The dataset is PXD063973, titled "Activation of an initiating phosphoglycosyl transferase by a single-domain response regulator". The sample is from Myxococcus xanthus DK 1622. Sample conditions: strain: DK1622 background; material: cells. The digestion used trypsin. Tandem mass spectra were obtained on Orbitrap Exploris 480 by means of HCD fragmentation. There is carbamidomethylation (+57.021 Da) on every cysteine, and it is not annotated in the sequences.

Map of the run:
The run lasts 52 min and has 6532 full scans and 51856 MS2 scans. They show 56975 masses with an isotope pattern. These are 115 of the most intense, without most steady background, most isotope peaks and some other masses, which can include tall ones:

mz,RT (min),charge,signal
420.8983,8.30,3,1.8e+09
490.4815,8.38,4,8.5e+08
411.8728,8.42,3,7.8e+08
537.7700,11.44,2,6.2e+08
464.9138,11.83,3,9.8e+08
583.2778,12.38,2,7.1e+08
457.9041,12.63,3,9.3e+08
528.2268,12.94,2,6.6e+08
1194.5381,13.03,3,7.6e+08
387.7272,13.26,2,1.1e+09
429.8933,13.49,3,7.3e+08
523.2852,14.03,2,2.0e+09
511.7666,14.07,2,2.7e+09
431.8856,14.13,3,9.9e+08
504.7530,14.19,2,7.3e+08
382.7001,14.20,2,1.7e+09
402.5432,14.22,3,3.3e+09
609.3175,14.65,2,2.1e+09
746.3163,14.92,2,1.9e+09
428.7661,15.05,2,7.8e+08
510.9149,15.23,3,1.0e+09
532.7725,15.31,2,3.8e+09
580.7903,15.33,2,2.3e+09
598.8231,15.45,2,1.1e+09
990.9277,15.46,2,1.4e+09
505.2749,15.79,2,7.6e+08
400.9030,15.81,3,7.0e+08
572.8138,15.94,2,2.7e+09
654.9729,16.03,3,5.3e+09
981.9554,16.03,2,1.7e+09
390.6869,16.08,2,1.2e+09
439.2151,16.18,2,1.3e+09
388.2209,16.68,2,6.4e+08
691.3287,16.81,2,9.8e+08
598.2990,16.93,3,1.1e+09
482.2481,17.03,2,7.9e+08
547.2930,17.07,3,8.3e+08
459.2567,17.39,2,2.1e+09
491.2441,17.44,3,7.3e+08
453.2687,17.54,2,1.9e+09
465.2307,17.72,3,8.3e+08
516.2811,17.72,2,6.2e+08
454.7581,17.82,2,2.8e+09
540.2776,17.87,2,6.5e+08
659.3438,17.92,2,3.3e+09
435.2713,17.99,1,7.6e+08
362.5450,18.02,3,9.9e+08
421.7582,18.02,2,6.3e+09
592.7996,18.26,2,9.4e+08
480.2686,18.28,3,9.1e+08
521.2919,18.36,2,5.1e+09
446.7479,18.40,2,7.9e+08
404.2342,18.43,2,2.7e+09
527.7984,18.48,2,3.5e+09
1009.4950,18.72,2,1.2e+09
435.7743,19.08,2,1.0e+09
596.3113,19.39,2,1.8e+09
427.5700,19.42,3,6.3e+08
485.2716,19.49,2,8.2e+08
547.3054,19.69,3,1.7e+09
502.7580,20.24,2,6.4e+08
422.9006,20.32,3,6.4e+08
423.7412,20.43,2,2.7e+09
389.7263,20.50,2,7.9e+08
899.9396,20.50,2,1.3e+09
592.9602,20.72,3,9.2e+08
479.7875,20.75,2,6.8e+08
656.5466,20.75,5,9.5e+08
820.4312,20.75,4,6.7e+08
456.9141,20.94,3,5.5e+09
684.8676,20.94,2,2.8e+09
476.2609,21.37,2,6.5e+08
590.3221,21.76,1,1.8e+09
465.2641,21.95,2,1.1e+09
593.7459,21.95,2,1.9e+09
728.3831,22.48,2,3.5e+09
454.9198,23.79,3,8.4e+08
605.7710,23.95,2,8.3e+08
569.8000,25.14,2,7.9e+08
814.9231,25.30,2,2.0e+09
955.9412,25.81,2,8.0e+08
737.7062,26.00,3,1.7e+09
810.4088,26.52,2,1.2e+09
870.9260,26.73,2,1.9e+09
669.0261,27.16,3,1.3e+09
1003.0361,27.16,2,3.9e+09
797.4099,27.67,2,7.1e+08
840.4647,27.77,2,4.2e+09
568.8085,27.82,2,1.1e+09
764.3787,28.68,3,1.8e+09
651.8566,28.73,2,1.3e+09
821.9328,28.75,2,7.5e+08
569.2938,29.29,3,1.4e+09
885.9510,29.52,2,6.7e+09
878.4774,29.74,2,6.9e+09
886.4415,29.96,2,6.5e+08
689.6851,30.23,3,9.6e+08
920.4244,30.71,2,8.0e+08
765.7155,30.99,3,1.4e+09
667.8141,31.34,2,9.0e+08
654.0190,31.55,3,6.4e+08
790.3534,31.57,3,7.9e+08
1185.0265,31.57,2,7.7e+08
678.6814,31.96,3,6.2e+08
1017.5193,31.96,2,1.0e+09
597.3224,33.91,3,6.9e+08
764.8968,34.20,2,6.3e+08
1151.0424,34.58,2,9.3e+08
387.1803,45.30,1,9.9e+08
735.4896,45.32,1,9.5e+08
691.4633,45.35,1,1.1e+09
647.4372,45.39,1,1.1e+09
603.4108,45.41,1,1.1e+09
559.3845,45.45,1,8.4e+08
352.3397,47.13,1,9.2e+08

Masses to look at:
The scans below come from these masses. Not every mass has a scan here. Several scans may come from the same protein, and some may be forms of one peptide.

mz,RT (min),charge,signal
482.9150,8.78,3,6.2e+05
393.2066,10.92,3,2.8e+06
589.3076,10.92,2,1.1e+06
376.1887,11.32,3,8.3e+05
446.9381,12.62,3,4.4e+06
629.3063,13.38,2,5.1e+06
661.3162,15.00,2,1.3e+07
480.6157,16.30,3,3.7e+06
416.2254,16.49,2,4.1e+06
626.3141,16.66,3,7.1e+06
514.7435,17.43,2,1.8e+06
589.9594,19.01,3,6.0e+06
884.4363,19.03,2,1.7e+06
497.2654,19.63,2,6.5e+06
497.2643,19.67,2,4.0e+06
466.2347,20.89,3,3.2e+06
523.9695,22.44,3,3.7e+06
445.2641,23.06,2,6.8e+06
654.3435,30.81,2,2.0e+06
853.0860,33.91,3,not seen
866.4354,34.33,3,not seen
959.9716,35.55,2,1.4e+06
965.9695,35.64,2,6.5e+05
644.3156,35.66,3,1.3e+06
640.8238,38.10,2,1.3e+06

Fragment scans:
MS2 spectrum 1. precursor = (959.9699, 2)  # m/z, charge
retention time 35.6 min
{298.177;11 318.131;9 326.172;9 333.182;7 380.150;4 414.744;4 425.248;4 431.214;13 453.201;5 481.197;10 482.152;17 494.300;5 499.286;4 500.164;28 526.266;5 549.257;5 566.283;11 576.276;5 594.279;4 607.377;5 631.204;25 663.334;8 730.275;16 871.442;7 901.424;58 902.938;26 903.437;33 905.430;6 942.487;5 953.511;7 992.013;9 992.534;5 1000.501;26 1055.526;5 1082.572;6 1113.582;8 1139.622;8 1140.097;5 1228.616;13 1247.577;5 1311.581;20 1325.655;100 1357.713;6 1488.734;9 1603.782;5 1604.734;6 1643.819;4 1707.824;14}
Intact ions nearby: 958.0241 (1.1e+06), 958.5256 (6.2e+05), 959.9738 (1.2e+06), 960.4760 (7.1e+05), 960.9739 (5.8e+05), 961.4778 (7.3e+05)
Sequences that fit:
1) ITTDYPDIVPFMTYSR | 0.99
Annotated peaks: b3-H2O at 298.177; internal TTD at 318.131; internal PDI at 326.172; internal TDY at 380.150; b4 at 431.214; internal TTDY at 481.197; y4 at 526.266; a5 at 566.283; b5-H2O at 576.276; b5 at 594.279; y11^2 at 663.334; y7 at 901.424; y15^2 at 903.437; y8 at 1000.501; y9 at 1113.582; y10 at 1228.616; y11 at 1325.655; y12 at 1488.734; y13 at 1603.782

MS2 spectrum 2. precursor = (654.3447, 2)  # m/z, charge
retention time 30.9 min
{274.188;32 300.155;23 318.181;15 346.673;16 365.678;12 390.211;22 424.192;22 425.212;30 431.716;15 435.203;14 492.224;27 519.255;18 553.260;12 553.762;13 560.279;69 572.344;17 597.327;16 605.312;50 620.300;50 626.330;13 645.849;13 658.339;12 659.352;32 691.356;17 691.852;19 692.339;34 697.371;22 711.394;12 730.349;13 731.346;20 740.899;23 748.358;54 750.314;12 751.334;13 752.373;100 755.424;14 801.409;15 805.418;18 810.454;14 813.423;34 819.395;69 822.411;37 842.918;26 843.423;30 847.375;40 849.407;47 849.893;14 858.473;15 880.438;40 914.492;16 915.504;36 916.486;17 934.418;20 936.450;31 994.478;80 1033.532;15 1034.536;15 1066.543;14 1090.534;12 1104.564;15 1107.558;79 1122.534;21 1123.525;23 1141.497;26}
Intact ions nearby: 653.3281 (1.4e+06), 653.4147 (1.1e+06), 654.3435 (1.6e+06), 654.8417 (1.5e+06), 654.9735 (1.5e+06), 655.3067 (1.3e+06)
Sequences that fit:
1) TVLNQFLMDAR | 0.99
Annotated peaks: y7-H2O^2 at 431.716; y4 at 492.224; y5 at 605.312; y6 at 752.373; y7 at 880.438; y8 at 994.478; y9-NH3 at 1090.534; y9 at 1107.558

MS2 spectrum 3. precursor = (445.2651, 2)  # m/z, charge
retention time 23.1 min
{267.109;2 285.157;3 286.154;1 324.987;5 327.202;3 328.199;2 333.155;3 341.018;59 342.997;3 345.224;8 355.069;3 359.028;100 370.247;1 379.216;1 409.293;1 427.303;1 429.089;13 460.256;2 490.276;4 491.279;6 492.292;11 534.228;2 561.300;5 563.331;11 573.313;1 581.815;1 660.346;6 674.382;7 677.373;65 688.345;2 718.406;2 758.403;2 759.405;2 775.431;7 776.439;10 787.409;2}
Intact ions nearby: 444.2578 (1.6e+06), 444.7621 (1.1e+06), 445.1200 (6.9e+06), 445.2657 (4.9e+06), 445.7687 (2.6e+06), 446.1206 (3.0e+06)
Sequences that fit:
1) LVNAFLGR | 0.99
Annotated peaks: internal VNA at 285.157; b3 at 327.202; y3-NH3 at 328.199; internal NAF at 333.155; y3 at 345.224; y4 at 492.292; y5 at 563.331; y6-NH3 at 660.346; y6 at 677.373; y7 at 776.439

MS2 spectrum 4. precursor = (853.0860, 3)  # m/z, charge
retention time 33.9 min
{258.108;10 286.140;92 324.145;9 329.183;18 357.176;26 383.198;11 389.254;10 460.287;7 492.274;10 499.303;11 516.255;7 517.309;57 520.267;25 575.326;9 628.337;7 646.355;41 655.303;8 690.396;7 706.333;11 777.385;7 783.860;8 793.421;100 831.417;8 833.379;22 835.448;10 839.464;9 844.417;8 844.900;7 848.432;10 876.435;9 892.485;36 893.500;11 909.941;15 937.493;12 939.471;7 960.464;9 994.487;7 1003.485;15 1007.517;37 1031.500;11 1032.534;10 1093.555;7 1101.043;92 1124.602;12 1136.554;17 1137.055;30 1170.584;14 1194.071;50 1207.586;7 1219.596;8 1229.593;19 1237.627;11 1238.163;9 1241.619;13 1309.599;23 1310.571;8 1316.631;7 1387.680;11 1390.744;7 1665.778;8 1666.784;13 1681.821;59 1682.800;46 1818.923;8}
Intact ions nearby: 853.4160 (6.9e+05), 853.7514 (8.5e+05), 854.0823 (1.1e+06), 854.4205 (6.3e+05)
Sequences that fit:
1) VADAPVWHPDVEAYDVFEGATLR | 0.99
Annotated peaks: internal ADA at 258.108; b3 at 286.140; internal WH at 324.145; a4 at 329.183; b4 at 357.176; y3 at 389.254; y4 at 460.287; y5-H2O at 499.303; y5 at 517.309; internal PVWH at 520.267; y6-H2O at 628.337; y6 at 646.355; y7 at 793.421; b15^2 at 833.379; b8 at 876.435; y8 at 892.485; y16^2 at 909.941; y9 at 1007.517; y19^2 at 1101.043; y20^2 at 1136.554; y20^2+i at 1137.055; y10 at 1170.584; y21^2 at 1194.071; y22^2 at 1229.593; y11 at 1241.619; b12 at 1316.631; b13 at 1387.680; b15 at 1665.778; b15+i at 1666.784; y15 at 1681.821

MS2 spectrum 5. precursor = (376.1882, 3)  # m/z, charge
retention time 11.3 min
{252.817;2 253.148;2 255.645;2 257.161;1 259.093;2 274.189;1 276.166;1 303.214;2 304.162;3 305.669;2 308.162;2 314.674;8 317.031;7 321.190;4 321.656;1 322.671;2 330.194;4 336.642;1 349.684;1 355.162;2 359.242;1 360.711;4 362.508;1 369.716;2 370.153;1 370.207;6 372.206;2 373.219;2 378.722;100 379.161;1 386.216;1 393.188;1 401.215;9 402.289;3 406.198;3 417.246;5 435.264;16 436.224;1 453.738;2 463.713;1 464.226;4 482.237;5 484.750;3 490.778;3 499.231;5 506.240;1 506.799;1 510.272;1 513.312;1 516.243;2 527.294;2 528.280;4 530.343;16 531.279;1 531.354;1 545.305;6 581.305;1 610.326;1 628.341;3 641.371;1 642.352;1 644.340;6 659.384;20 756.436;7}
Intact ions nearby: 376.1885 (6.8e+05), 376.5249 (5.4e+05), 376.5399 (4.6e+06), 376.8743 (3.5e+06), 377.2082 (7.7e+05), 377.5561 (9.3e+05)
Sequences that fit:
1) GYYVKDPER | 0.90
Annotated peaks: y2 at 304.162; y5^2 at 322.671; b6-NH3^2 at 355.162; y6^2 at 372.206; y3 at 401.215; y7^2 at 453.738; y4 at 516.243; y5 at 644.340

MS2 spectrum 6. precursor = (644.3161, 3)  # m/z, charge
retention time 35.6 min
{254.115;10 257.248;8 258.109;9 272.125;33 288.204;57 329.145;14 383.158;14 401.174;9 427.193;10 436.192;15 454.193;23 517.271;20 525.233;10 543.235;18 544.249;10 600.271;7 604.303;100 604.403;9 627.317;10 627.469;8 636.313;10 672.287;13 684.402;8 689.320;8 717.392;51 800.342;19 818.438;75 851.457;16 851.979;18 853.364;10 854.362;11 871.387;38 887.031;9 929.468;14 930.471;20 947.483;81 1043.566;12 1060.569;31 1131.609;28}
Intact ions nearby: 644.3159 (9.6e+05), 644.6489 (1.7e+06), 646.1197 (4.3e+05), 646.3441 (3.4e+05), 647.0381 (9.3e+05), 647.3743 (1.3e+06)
Sequences that fit:
1) EAAEAAEQALETLSNDIR | 0.99
Annotated peaks: b3-H2O at 254.115; internal EQ at 258.109; b3 at 272.125; y2 at 288.204; internal AEQ at 329.145; b4-H2O at 383.158; b4 at 401.174; b5-H2O at 454.193; y4 at 517.271; b6-H2O at 525.233; b6 at 543.235; y5 at 604.303; b7 at 672.287; y6 at 717.392; b8 at 800.342; y7 at 818.438; b9-H2O at 853.364; b9-NH3 at 854.362; b9 at 871.387; y8-H2O at 929.468; y8-NH3 at 930.471; y8 at 947.483; y9 at 1060.569; y10 at 1131.609

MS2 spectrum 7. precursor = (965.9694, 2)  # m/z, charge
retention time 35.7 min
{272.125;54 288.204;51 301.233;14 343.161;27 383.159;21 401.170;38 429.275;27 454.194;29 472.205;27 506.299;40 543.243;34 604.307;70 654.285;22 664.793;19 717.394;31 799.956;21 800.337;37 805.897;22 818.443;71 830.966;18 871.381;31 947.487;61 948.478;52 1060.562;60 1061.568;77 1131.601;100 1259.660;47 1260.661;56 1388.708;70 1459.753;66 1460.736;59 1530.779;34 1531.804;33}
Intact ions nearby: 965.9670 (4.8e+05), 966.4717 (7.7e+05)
The same neutral mass as scan 6, in a different charge state and at about the same time. The peaks in common include scan 6's b9, y2, y5, y6, y7, y8, y9 and y10.
Sequences that fit:
1) EAAEAAEQALETLSNDIR | 0.99
Annotated peaks: b3 at 272.125; y2 at 288.204; internal NDI at 343.161; b4-H2O at 383.159; b4 at 401.170; b5-H2O at 454.194; b5 at 472.205; b6 at 543.243; y5 at 604.307; b7-H2O at 654.285; y6 at 717.394; b8 at 800.337; y7 at 818.443; b9 at 871.381; y8 at 947.487; y9 at 1060.562; y9+i at 1061.568; y10 at 1131.601; y11 at 1259.660; y11+i at 1260.661; y12 at 1388.708; y13 at 1459.753; y14 at 1530.779

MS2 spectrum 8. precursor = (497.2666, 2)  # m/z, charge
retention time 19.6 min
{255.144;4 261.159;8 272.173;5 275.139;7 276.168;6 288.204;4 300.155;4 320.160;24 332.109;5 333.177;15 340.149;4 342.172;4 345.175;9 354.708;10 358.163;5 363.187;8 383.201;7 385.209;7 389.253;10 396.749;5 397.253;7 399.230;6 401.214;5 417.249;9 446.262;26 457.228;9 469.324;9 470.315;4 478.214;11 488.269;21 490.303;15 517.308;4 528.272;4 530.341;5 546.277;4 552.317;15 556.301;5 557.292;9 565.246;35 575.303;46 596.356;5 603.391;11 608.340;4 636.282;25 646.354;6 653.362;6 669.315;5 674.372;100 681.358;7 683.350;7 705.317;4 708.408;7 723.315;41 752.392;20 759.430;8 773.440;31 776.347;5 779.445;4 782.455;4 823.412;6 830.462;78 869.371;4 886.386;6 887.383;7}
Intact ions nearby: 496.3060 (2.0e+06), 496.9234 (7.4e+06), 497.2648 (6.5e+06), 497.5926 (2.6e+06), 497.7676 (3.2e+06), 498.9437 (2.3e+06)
Sequences that fit:
1) YGVVELDAK | 0.99
Annotated peaks: internal LDA at 300.155; b3 at 320.160; y3 at 333.177; internal ELD-H2O at 340.149; internal ELD at 358.163; internal GVVE at 385.209; b4-H2O at 401.214; y4 at 446.262; internal VELD at 457.228; y5-H2O at 557.292; y5 at 575.303; y6 at 674.372; y7 at 773.440; y8 at 830.462
Probably co-isolated: TKFILYSASDESK, 3+, precursor 496.92. Ions: y3 at 363.187; y4 at 478.214; b4 at 490.303; y5 at 565.246; b5 at 603.391; y6 at 636.282; y7 at 723.315

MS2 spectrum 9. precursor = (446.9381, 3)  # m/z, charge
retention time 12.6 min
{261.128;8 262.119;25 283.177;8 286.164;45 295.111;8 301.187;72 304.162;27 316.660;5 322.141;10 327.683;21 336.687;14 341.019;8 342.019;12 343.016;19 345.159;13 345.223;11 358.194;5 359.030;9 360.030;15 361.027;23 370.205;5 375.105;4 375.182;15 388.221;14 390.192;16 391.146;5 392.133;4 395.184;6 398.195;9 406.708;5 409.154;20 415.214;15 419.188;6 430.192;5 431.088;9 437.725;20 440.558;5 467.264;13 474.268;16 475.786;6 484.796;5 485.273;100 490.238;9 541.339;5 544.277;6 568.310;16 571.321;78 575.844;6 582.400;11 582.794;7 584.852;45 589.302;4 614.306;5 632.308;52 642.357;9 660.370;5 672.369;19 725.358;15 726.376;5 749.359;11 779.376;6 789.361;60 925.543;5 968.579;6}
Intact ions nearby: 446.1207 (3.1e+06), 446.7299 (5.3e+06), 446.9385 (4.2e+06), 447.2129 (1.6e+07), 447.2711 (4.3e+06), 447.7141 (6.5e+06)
Sequences that fit:
1) AVSLEEKPLKPK | 0.90
Annotated peaks: b7-H2O^2 at 370.205; y8-H2O^2 at 475.786; y8^2 at 484.796; y9^2 at 541.339; y10-H2O^2 at 575.844; y5 at 582.400; y10^2 at 584.852; y8 at 968.579
Probably co-isolated: NFM[Oxidation]PSPGK, 2+, precursor 447.21. Ions: b2 at 262.119; y3 at 301.187; y4 at 388.221; b3 at 409.154; y5 at 485.273; y6 at 632.308; y7 at 779.376

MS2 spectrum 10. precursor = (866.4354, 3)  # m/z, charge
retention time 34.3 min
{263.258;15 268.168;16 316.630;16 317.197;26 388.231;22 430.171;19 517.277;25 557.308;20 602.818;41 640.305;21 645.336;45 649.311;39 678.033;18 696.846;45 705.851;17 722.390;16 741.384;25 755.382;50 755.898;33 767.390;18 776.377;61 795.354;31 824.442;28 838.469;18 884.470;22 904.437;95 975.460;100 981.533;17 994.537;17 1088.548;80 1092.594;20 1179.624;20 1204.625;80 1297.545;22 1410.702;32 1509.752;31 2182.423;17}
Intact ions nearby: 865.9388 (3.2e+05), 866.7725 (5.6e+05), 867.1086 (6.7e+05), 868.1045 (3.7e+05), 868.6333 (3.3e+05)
Sequences that fit:
1) WENPPTKEDVTLVLAQMQEAAAR | 0.99
Annotated peaks: y3 at 317.197; y4 at 388.231; b3 at 430.171; y5 at 517.277; b11-H2O^2 at 640.305; y6 at 645.336; b11^2 at 649.311; b12-H2O^2 at 696.846; b12^2 at 705.851; b13^2 at 755.382; y7 at 776.377; y8 at 904.437; y9 at 975.460; y10 at 1088.548; b12 at 1410.702; b13 at 1509.752

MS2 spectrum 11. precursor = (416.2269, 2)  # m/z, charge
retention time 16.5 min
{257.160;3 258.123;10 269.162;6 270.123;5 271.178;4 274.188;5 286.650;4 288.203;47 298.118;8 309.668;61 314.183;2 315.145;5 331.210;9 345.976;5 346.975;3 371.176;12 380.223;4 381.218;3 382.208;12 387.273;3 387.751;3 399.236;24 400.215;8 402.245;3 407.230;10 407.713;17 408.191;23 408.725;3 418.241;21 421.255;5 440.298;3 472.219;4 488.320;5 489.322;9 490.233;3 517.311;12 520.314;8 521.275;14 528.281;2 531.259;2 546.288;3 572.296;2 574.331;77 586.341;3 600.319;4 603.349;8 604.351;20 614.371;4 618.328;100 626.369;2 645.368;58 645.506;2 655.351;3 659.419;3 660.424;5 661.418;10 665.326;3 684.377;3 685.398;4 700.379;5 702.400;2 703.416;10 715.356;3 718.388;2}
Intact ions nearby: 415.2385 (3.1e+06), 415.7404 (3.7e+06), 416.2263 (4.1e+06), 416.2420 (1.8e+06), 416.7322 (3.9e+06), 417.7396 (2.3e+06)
Sequences that fit:
1) WAGVSGVR | 0.99
Annotated peaks: y2-NH3 at 257.160; b2 at 258.123; y2 at 274.188; y3-NH3 at 314.183; b3 at 315.145; y3 at 331.210; precursor-NH3^2 at 407.713; y4 at 418.241; y5 at 517.311; y6 at 574.331; y7 at 645.368

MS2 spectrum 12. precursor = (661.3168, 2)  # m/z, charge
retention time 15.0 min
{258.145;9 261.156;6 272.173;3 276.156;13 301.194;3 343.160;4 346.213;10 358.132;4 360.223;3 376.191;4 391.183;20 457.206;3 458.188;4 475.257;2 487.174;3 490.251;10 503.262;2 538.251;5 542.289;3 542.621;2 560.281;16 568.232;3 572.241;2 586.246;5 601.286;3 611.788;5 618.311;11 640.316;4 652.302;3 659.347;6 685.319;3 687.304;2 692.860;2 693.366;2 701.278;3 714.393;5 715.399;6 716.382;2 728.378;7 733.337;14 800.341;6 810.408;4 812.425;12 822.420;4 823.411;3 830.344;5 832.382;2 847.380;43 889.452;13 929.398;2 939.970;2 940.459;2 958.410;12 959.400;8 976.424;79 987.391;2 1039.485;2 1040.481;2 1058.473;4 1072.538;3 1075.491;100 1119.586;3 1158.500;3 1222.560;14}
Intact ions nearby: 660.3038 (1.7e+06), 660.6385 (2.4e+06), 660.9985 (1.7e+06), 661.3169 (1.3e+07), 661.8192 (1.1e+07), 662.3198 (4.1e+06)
Sequences that fit:
1) VFVENDQVDEK | 0.99
Annotated peaks: y2-H2O at 258.145; y2 at 276.156; internal VEN at 343.160; b3 at 346.213; y3 at 391.183; internal NDQV at 457.206; internal VEND at 458.188; b4 at 475.257; y4 at 490.251; y9^2 at 538.251; y5-NH3 at 601.286; y10^2 at 611.788; y5 at 618.311; b6-NH3 at 687.304; y6 at 733.337; b7 at 832.382; y7 at 847.380; y8-H2O at 958.410; y8-NH3 at 959.400; y8 at 976.424; y9-NH3 at 1058.473; y9 at 1075.491; b10-NH3 at 1158.500; y10 at 1222.560

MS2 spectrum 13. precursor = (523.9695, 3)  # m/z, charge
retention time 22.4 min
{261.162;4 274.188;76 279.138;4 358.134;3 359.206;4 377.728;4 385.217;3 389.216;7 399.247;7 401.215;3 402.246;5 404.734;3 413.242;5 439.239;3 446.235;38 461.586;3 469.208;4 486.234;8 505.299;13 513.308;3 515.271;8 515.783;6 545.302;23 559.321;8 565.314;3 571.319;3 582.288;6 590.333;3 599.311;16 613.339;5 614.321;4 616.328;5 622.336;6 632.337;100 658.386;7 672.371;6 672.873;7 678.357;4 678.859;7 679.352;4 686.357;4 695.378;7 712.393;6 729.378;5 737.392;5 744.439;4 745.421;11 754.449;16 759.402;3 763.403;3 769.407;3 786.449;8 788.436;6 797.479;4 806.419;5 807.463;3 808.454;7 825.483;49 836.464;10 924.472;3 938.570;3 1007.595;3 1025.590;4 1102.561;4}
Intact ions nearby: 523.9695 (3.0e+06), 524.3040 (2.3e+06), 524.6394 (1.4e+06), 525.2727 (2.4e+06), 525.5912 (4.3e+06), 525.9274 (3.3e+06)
Sequences that fit:
1) ILLKGDNALSVGDVR | 0.99
Annotated peaks: y2 at 274.188; internal GDNA at 358.134; b7^2 at 377.728; y3 at 389.216; b8-NH3^2 at 404.734; b8^2 at 413.242; y4 at 446.235; b10^2 at 513.308; y5 at 545.302; y6-H2O at 614.321; y6 at 632.337; y13^2 at 672.371; y13^2+i at 672.873; y7 at 745.421; b7 at 754.449; b8-H2O at 807.463; b8-NH3 at 808.454; b8 at 825.483; b9 at 938.570; b10-H2O at 1007.595; b10 at 1025.590; y11 at 1102.561

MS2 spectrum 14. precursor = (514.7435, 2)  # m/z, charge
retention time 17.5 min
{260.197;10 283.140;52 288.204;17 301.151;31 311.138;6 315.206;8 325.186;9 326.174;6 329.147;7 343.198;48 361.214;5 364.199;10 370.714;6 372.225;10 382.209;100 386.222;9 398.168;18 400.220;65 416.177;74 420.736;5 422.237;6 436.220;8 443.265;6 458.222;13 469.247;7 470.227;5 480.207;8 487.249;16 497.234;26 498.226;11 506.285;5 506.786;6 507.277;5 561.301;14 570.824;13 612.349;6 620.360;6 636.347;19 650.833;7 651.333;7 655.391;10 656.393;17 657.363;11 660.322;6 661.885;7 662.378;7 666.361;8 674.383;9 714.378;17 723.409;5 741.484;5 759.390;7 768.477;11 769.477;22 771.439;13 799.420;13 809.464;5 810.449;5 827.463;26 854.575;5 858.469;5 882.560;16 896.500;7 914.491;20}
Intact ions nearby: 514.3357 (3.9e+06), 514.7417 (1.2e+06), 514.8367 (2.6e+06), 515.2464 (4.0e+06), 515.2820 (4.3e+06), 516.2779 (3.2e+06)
Sequences that fit:
1) NDYGQYLR | 0.90
Annotated peaks: y2 at 288.204; y5 at 636.347; y6 at 799.420

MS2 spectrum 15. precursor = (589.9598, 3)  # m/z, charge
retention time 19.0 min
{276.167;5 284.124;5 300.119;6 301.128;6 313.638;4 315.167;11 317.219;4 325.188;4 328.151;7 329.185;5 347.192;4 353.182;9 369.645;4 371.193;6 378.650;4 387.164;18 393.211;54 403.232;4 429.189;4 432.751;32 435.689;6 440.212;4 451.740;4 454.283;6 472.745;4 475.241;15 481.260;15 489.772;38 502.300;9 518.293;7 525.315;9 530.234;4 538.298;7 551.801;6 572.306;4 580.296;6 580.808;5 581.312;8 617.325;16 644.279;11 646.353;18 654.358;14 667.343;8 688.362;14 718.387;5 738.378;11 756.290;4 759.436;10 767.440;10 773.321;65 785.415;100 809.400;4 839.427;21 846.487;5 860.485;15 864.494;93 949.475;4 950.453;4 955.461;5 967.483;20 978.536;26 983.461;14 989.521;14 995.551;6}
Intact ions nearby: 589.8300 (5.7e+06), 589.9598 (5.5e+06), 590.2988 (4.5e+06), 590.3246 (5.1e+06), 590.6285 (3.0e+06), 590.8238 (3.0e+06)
Sequences that fit:
1) HYQTNEPIPADVVER | 0.99
Annotated peaks: internal PAD at 284.124; b2 at 301.128; b5-H2O^2 at 313.638; b6-NH3^2 at 378.650; b6^2 at 387.164; y7^2 at 393.211; y3 at 403.232; b3 at 429.189; b7^2 at 435.689; y4 at 502.300; b4 at 530.234; y5 at 617.325; b5 at 644.279; y6 at 688.362; b6-NH3 at 756.290; b6 at 773.321; y7 at 785.415; a8 at 955.461; b8 at 983.461; y9 at 995.551
Probably co-isolated: SLNPLEAHGLK, 2+, precursor 589.83. Ions: b3 at 315.167; y3 at 317.219; y5 at 525.315; y6 at 654.358; y7 at 767.440; y8 at 864.494; y9 at 978.536

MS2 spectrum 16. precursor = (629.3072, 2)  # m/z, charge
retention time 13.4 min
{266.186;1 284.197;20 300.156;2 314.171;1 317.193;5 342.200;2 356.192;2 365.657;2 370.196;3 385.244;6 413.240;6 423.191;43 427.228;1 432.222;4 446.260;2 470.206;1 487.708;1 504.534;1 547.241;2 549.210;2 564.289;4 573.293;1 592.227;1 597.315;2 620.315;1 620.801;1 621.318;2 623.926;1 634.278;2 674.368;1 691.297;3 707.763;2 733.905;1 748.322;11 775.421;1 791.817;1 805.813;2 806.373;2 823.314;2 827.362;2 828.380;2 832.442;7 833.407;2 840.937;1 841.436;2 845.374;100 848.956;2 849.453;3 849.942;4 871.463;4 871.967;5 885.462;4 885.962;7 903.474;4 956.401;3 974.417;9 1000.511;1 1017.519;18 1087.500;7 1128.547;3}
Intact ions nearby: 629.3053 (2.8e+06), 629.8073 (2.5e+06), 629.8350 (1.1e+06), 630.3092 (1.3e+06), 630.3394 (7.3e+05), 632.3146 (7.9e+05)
Sequences that fit:
1) AVLEPGGSDDAAR | 0.99
Annotated peaks: b3-H2O at 266.186; b3 at 284.197; y3 at 317.193; internal VLE at 342.200; y8-H2O^2 at 365.657; a4 at 385.244; b4 at 413.240; y9^2 at 423.191; y4 at 432.222; y10^2 at 487.708; y5 at 547.241; y6 at 634.278; y7 at 691.297; y8 at 748.322; y9-H2O at 827.362; y9 at 845.374; y10-H2O at 956.401; y10 at 974.417; y11 at 1087.500

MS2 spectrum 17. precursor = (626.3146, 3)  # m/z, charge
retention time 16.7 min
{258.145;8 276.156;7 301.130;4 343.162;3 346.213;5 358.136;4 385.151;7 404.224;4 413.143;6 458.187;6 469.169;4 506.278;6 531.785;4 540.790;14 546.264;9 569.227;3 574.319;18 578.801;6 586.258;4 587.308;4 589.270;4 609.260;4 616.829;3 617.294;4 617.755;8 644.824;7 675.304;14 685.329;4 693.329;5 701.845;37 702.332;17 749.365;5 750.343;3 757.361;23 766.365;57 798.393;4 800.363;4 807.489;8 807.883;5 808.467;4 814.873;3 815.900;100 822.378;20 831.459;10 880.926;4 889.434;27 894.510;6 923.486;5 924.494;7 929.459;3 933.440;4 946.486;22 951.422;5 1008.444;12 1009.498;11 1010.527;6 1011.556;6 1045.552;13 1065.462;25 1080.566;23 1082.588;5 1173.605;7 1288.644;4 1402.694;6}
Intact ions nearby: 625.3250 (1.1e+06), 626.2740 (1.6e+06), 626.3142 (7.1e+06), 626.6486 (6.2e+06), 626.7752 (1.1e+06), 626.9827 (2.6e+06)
Against scan 12, this peptide measures about 555.30 Da heavier. Shared peaks include scan 12's b3 and y2. Shifted by that mass: that scan's y3 to 946.486 (y8 here), y4 to 1045.552 (y9 here), y5 to 1173.605 (y10 here), y6 to 1288.644 (y11 here), y7 to 1402.694 (y12 here).
Sequences that fit:
1) VFVENDQVDEKGLQEK | 0.99
Annotated peaks: y2-H2O at 258.145; y2 at 276.156; internal VEN at 343.162; b3 at 346.213; internal NDQ at 358.136; internal VEND at 458.187; y5 at 574.319; y10-NH3^2 at 578.801; y10^2 at 587.308; y11^2 at 644.824; y12-NH3^2 at 693.329; y12^2 at 701.845; y13-H2O^2 at 757.361; y13^2 at 766.365; y14^2 at 815.900; y7 at 831.459; y15-NH3^2 at 880.926; y15^2 at 889.434; y8-NH3 at 929.459; y8 at 946.486; y9 at 1045.552; y10 at 1173.605; y11 at 1288.644; y12 at 1402.694

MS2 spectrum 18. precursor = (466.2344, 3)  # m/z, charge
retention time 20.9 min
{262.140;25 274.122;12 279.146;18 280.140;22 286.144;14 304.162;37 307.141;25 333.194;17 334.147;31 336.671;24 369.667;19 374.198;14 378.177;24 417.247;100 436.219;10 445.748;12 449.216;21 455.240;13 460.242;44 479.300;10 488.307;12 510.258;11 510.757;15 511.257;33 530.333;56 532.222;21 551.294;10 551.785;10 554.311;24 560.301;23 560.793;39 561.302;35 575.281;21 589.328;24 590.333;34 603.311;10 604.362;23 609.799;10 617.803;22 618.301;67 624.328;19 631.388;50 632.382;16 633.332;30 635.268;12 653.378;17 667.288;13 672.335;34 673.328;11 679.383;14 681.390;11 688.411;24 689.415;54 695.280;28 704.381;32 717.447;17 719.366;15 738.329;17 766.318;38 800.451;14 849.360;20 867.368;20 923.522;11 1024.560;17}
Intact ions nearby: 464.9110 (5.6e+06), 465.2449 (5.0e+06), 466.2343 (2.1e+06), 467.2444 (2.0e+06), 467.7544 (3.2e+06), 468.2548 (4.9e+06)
Sequences that fit:
1) MERDYATLLER | 0.99
Annotated peaks: y2 at 304.162; y3 at 417.247; y4 at 530.333; b4 at 532.222; y9-NH3^2 at 560.301; y10-H2O^2 at 624.328; y5 at 631.388; y10^2 at 633.332; a5 at 667.288; b5 at 695.280; a6 at 738.329; b6 at 766.318; b7-H2O at 849.360; b7 at 867.368

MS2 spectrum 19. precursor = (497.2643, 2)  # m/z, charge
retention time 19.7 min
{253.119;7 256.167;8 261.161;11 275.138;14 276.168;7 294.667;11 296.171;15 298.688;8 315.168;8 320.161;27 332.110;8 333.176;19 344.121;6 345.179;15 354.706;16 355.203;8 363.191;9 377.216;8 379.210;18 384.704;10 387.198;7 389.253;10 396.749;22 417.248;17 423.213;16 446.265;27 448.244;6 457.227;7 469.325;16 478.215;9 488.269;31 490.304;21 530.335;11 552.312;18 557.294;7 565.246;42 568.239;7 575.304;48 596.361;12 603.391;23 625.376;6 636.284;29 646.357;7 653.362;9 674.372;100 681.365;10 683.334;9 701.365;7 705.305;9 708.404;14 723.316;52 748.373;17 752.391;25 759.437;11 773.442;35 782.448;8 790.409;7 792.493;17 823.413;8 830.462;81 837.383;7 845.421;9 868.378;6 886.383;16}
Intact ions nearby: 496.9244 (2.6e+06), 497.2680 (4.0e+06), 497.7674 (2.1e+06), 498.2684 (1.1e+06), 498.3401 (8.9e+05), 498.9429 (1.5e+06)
Same precursor as scan 8 and at about the same time. Recurring here: scan 8's b3, y3, y4, y5, y6, y7 and y8.
Sequences that fit:
1) YGVVELDAK | 0.99
Annotated peaks: internal GVV at 256.167; y3-H2O at 315.168; b3 at 320.161; y3 at 333.176; y4 at 446.265; internal VELD at 457.227; y5-H2O at 557.294; y5 at 575.304; y6 at 674.372; y7 at 773.442; y8 at 830.462
Probably co-isolated: TKFILYSASDESK, 3+, precursor 496.92. Ions: b3 at 377.216; y4 at 478.215; b4 at 490.304; y5 at 565.246; b5 at 603.391; y6 at 636.284; y7 at 723.316; y8 at 886.383

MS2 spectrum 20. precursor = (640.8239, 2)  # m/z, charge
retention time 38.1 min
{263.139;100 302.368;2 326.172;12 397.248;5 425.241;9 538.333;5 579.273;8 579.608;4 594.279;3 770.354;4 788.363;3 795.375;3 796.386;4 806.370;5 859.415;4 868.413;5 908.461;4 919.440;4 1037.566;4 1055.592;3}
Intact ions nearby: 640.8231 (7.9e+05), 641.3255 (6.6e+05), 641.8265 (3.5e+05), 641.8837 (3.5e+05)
Sequences that fit:
1) ITTDYPDIVPF | 0.85
Annotated peaks: y2 at 263.139; internal PDI at 326.172; internal PDIV at 425.241; b5 at 594.279; b7 at 806.370; b8 at 919.440

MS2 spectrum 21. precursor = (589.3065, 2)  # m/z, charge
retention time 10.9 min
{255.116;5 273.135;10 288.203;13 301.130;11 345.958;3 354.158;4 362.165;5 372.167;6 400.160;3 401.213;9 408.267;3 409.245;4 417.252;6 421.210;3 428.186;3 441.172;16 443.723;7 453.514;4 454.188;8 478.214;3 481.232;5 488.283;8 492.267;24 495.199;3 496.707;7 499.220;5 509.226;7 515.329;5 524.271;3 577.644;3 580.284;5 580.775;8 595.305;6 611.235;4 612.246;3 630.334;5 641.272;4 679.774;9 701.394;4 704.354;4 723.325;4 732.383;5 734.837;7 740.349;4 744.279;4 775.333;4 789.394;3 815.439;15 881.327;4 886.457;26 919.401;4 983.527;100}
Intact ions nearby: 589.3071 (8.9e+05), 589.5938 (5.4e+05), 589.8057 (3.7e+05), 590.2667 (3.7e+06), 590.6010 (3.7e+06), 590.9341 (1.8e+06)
Sequences that fit:
1) GHPANADVLQR | 0.99
Annotated peaks: y9^2 at 492.267; y4 at 515.329; y6 at 701.394; y7 at 815.439; y9 at 983.527

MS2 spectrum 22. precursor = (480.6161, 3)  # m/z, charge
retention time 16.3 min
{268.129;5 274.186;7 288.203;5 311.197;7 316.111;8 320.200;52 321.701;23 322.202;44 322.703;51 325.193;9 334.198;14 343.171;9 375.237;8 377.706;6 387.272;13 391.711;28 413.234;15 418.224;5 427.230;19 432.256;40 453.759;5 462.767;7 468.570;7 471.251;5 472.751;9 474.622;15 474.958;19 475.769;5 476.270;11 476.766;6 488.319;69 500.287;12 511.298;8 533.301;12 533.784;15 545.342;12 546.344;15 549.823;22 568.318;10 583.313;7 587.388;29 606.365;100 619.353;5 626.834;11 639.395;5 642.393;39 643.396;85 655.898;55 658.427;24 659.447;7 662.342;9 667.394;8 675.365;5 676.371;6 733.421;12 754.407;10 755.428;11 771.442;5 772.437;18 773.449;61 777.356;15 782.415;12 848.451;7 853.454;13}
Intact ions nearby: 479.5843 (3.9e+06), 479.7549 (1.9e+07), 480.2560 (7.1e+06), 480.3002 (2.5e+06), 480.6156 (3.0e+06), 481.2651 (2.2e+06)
Sequences that fit:
1) RKPEGVDAVTLVR | 0.99
Annotated peaks: y2 at 274.186; b6-H2O^2 at 325.193; b6^2 at 334.198; y3 at 387.272; b7^2 at 391.711; b8-H2O^2 at 418.224; b8^2 at 427.230; b9^2 at 476.766; y4 at 488.319; b4 at 511.298; b5 at 568.318; y5 at 587.388; a6 at 639.395; y6 at 658.427; b6 at 667.394; y7 at 773.449; b7 at 782.415; b8 at 853.454

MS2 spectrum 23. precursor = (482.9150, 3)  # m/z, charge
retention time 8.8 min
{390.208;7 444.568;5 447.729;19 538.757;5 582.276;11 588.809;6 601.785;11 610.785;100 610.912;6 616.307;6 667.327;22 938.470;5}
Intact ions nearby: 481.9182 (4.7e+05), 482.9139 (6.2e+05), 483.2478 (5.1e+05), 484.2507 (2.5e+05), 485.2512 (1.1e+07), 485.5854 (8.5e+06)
Sequences that fit:
1) LLGSGTASGRGEEGR | 0.90
Annotated peaks: y11^2 at 538.757; y12^2 at 582.276; y13-H2O^2 at 601.785; y13^2 at 610.785; y14^2 at 667.327

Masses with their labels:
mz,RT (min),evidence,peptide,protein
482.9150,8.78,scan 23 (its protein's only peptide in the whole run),LLGSGTASGRGEEGR,Group II decarboxylase family protein (Q1D2F6) (rests on one peptide)
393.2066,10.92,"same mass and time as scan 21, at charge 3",GHPANADVLQR,"Peptidase, M3 (Thimet oligopeptidase) family (Q1D050)"
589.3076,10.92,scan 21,GHPANADVLQR,"Peptidase, M3 (Thimet oligopeptidase) family (Q1D050)"
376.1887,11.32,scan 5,GYYVKDPER,rfbA
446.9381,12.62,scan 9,AVSLEEKPLKPK,rfbA
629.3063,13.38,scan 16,AVLEPGGSDDAAR,"Peptidase, M3 (Thimet oligopeptidase) family (Q1D050)"
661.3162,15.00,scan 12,VFVENDQVDEK,"Biopolymer transport protein, ExbD/TolR family (Q1DCB9)"
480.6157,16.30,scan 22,RKPEGVDAVTLVR,"Peptidase, M3 (Thimet oligopeptidase) family (Q1D050)"
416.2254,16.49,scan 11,WAGVSGVR,"Peptidase, M3 (Thimet oligopeptidase) family (Q1D050)"
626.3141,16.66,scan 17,VFVENDQVDEKGLQEK,"Biopolymer transport protein, ExbD/TolR family (Q1DCB9)"
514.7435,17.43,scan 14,NDYGQYLR,rfbA
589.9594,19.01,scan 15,HYQTNEPIPADVVER,"Peptidase, M3 (Thimet oligopeptidase) family (Q1D050)"
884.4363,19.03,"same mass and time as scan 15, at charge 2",HYQTNEPIPADVVER,"Peptidase, M3 (Thimet oligopeptidase) family (Q1D050)"
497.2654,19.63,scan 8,YGVVELDAK,rfbA
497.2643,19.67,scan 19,YGVVELDAK,rfbA
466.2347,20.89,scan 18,MERDYATLLER,"Peptidase, M3 (Thimet oligopeptidase) family (Q1D050)"
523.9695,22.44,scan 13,ILLKGDNALSVGDVR,"Biopolymer transport protein, ExbD/TolR family (Q1DCB9)"
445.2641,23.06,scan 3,LVNAFLGR,"Peptidase, M3 (Thimet oligopeptidase) family (Q1D050)"
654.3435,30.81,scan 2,TVLNQFLMDAR,dofB
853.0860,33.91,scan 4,VADAPVWHPDVEAYDVFEGATLR,"Peptidase, M3 (Thimet oligopeptidase) family (Q1D050)"
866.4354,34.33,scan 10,WENPPTKEDVTLVLAQMQEAAAR,dofB
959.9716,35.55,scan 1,ITTDYPDIVPFMTYSR,"Peptidase, M3 (Thimet oligopeptidase) family (Q1D050)"
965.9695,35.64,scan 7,EAAEAAEQALETLSNDIR,"Peptidase, M3 (Thimet oligopeptidase) family (Q1D050)"
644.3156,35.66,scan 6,EAAEAAEQALETLSNDIR,"Peptidase, M3 (Thimet oligopeptidase) family (Q1D050)"
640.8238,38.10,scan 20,ITTDYPDIVPF,"Peptidase, M3 (Thimet oligopeptidase) family (Q1D050)"

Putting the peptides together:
- Scans 1, 3, 4, 6, 7, 11, 15, 16, 18, 20, 21 and 22: 11 peptides of Peptidase, M3 (Thimet oligopeptidase) family (MXAN_5836, Q1D050). These scans cover residues 119-136, 236-251, 267-277, 325-335, 398-420, 496-503, 532-546, 575-587 and 652-672 of its 687 residues.
- Scans 2 and 10: 2 peptides of DofB protein (dofB, Q1D4M7). These scans cover residues 19-41 and 65-75 of its 149 residues.
- Scans 5, 8, 9, 14 and 19: 4 peptides of Glucose-1-phosphate thymidylyltransferase (rfbA, Q1D3J4). These scans cover residues 136-153, 156-167 and 278-285 of its 295 residues.
- Scans 12, 13 and 17: 3 peptides of Biopolymer transport protein, ExbD/TolR family (MXAN_1447, Q1DCB9). These scans cover residues 74-89 and 102-116 of its 138 residues.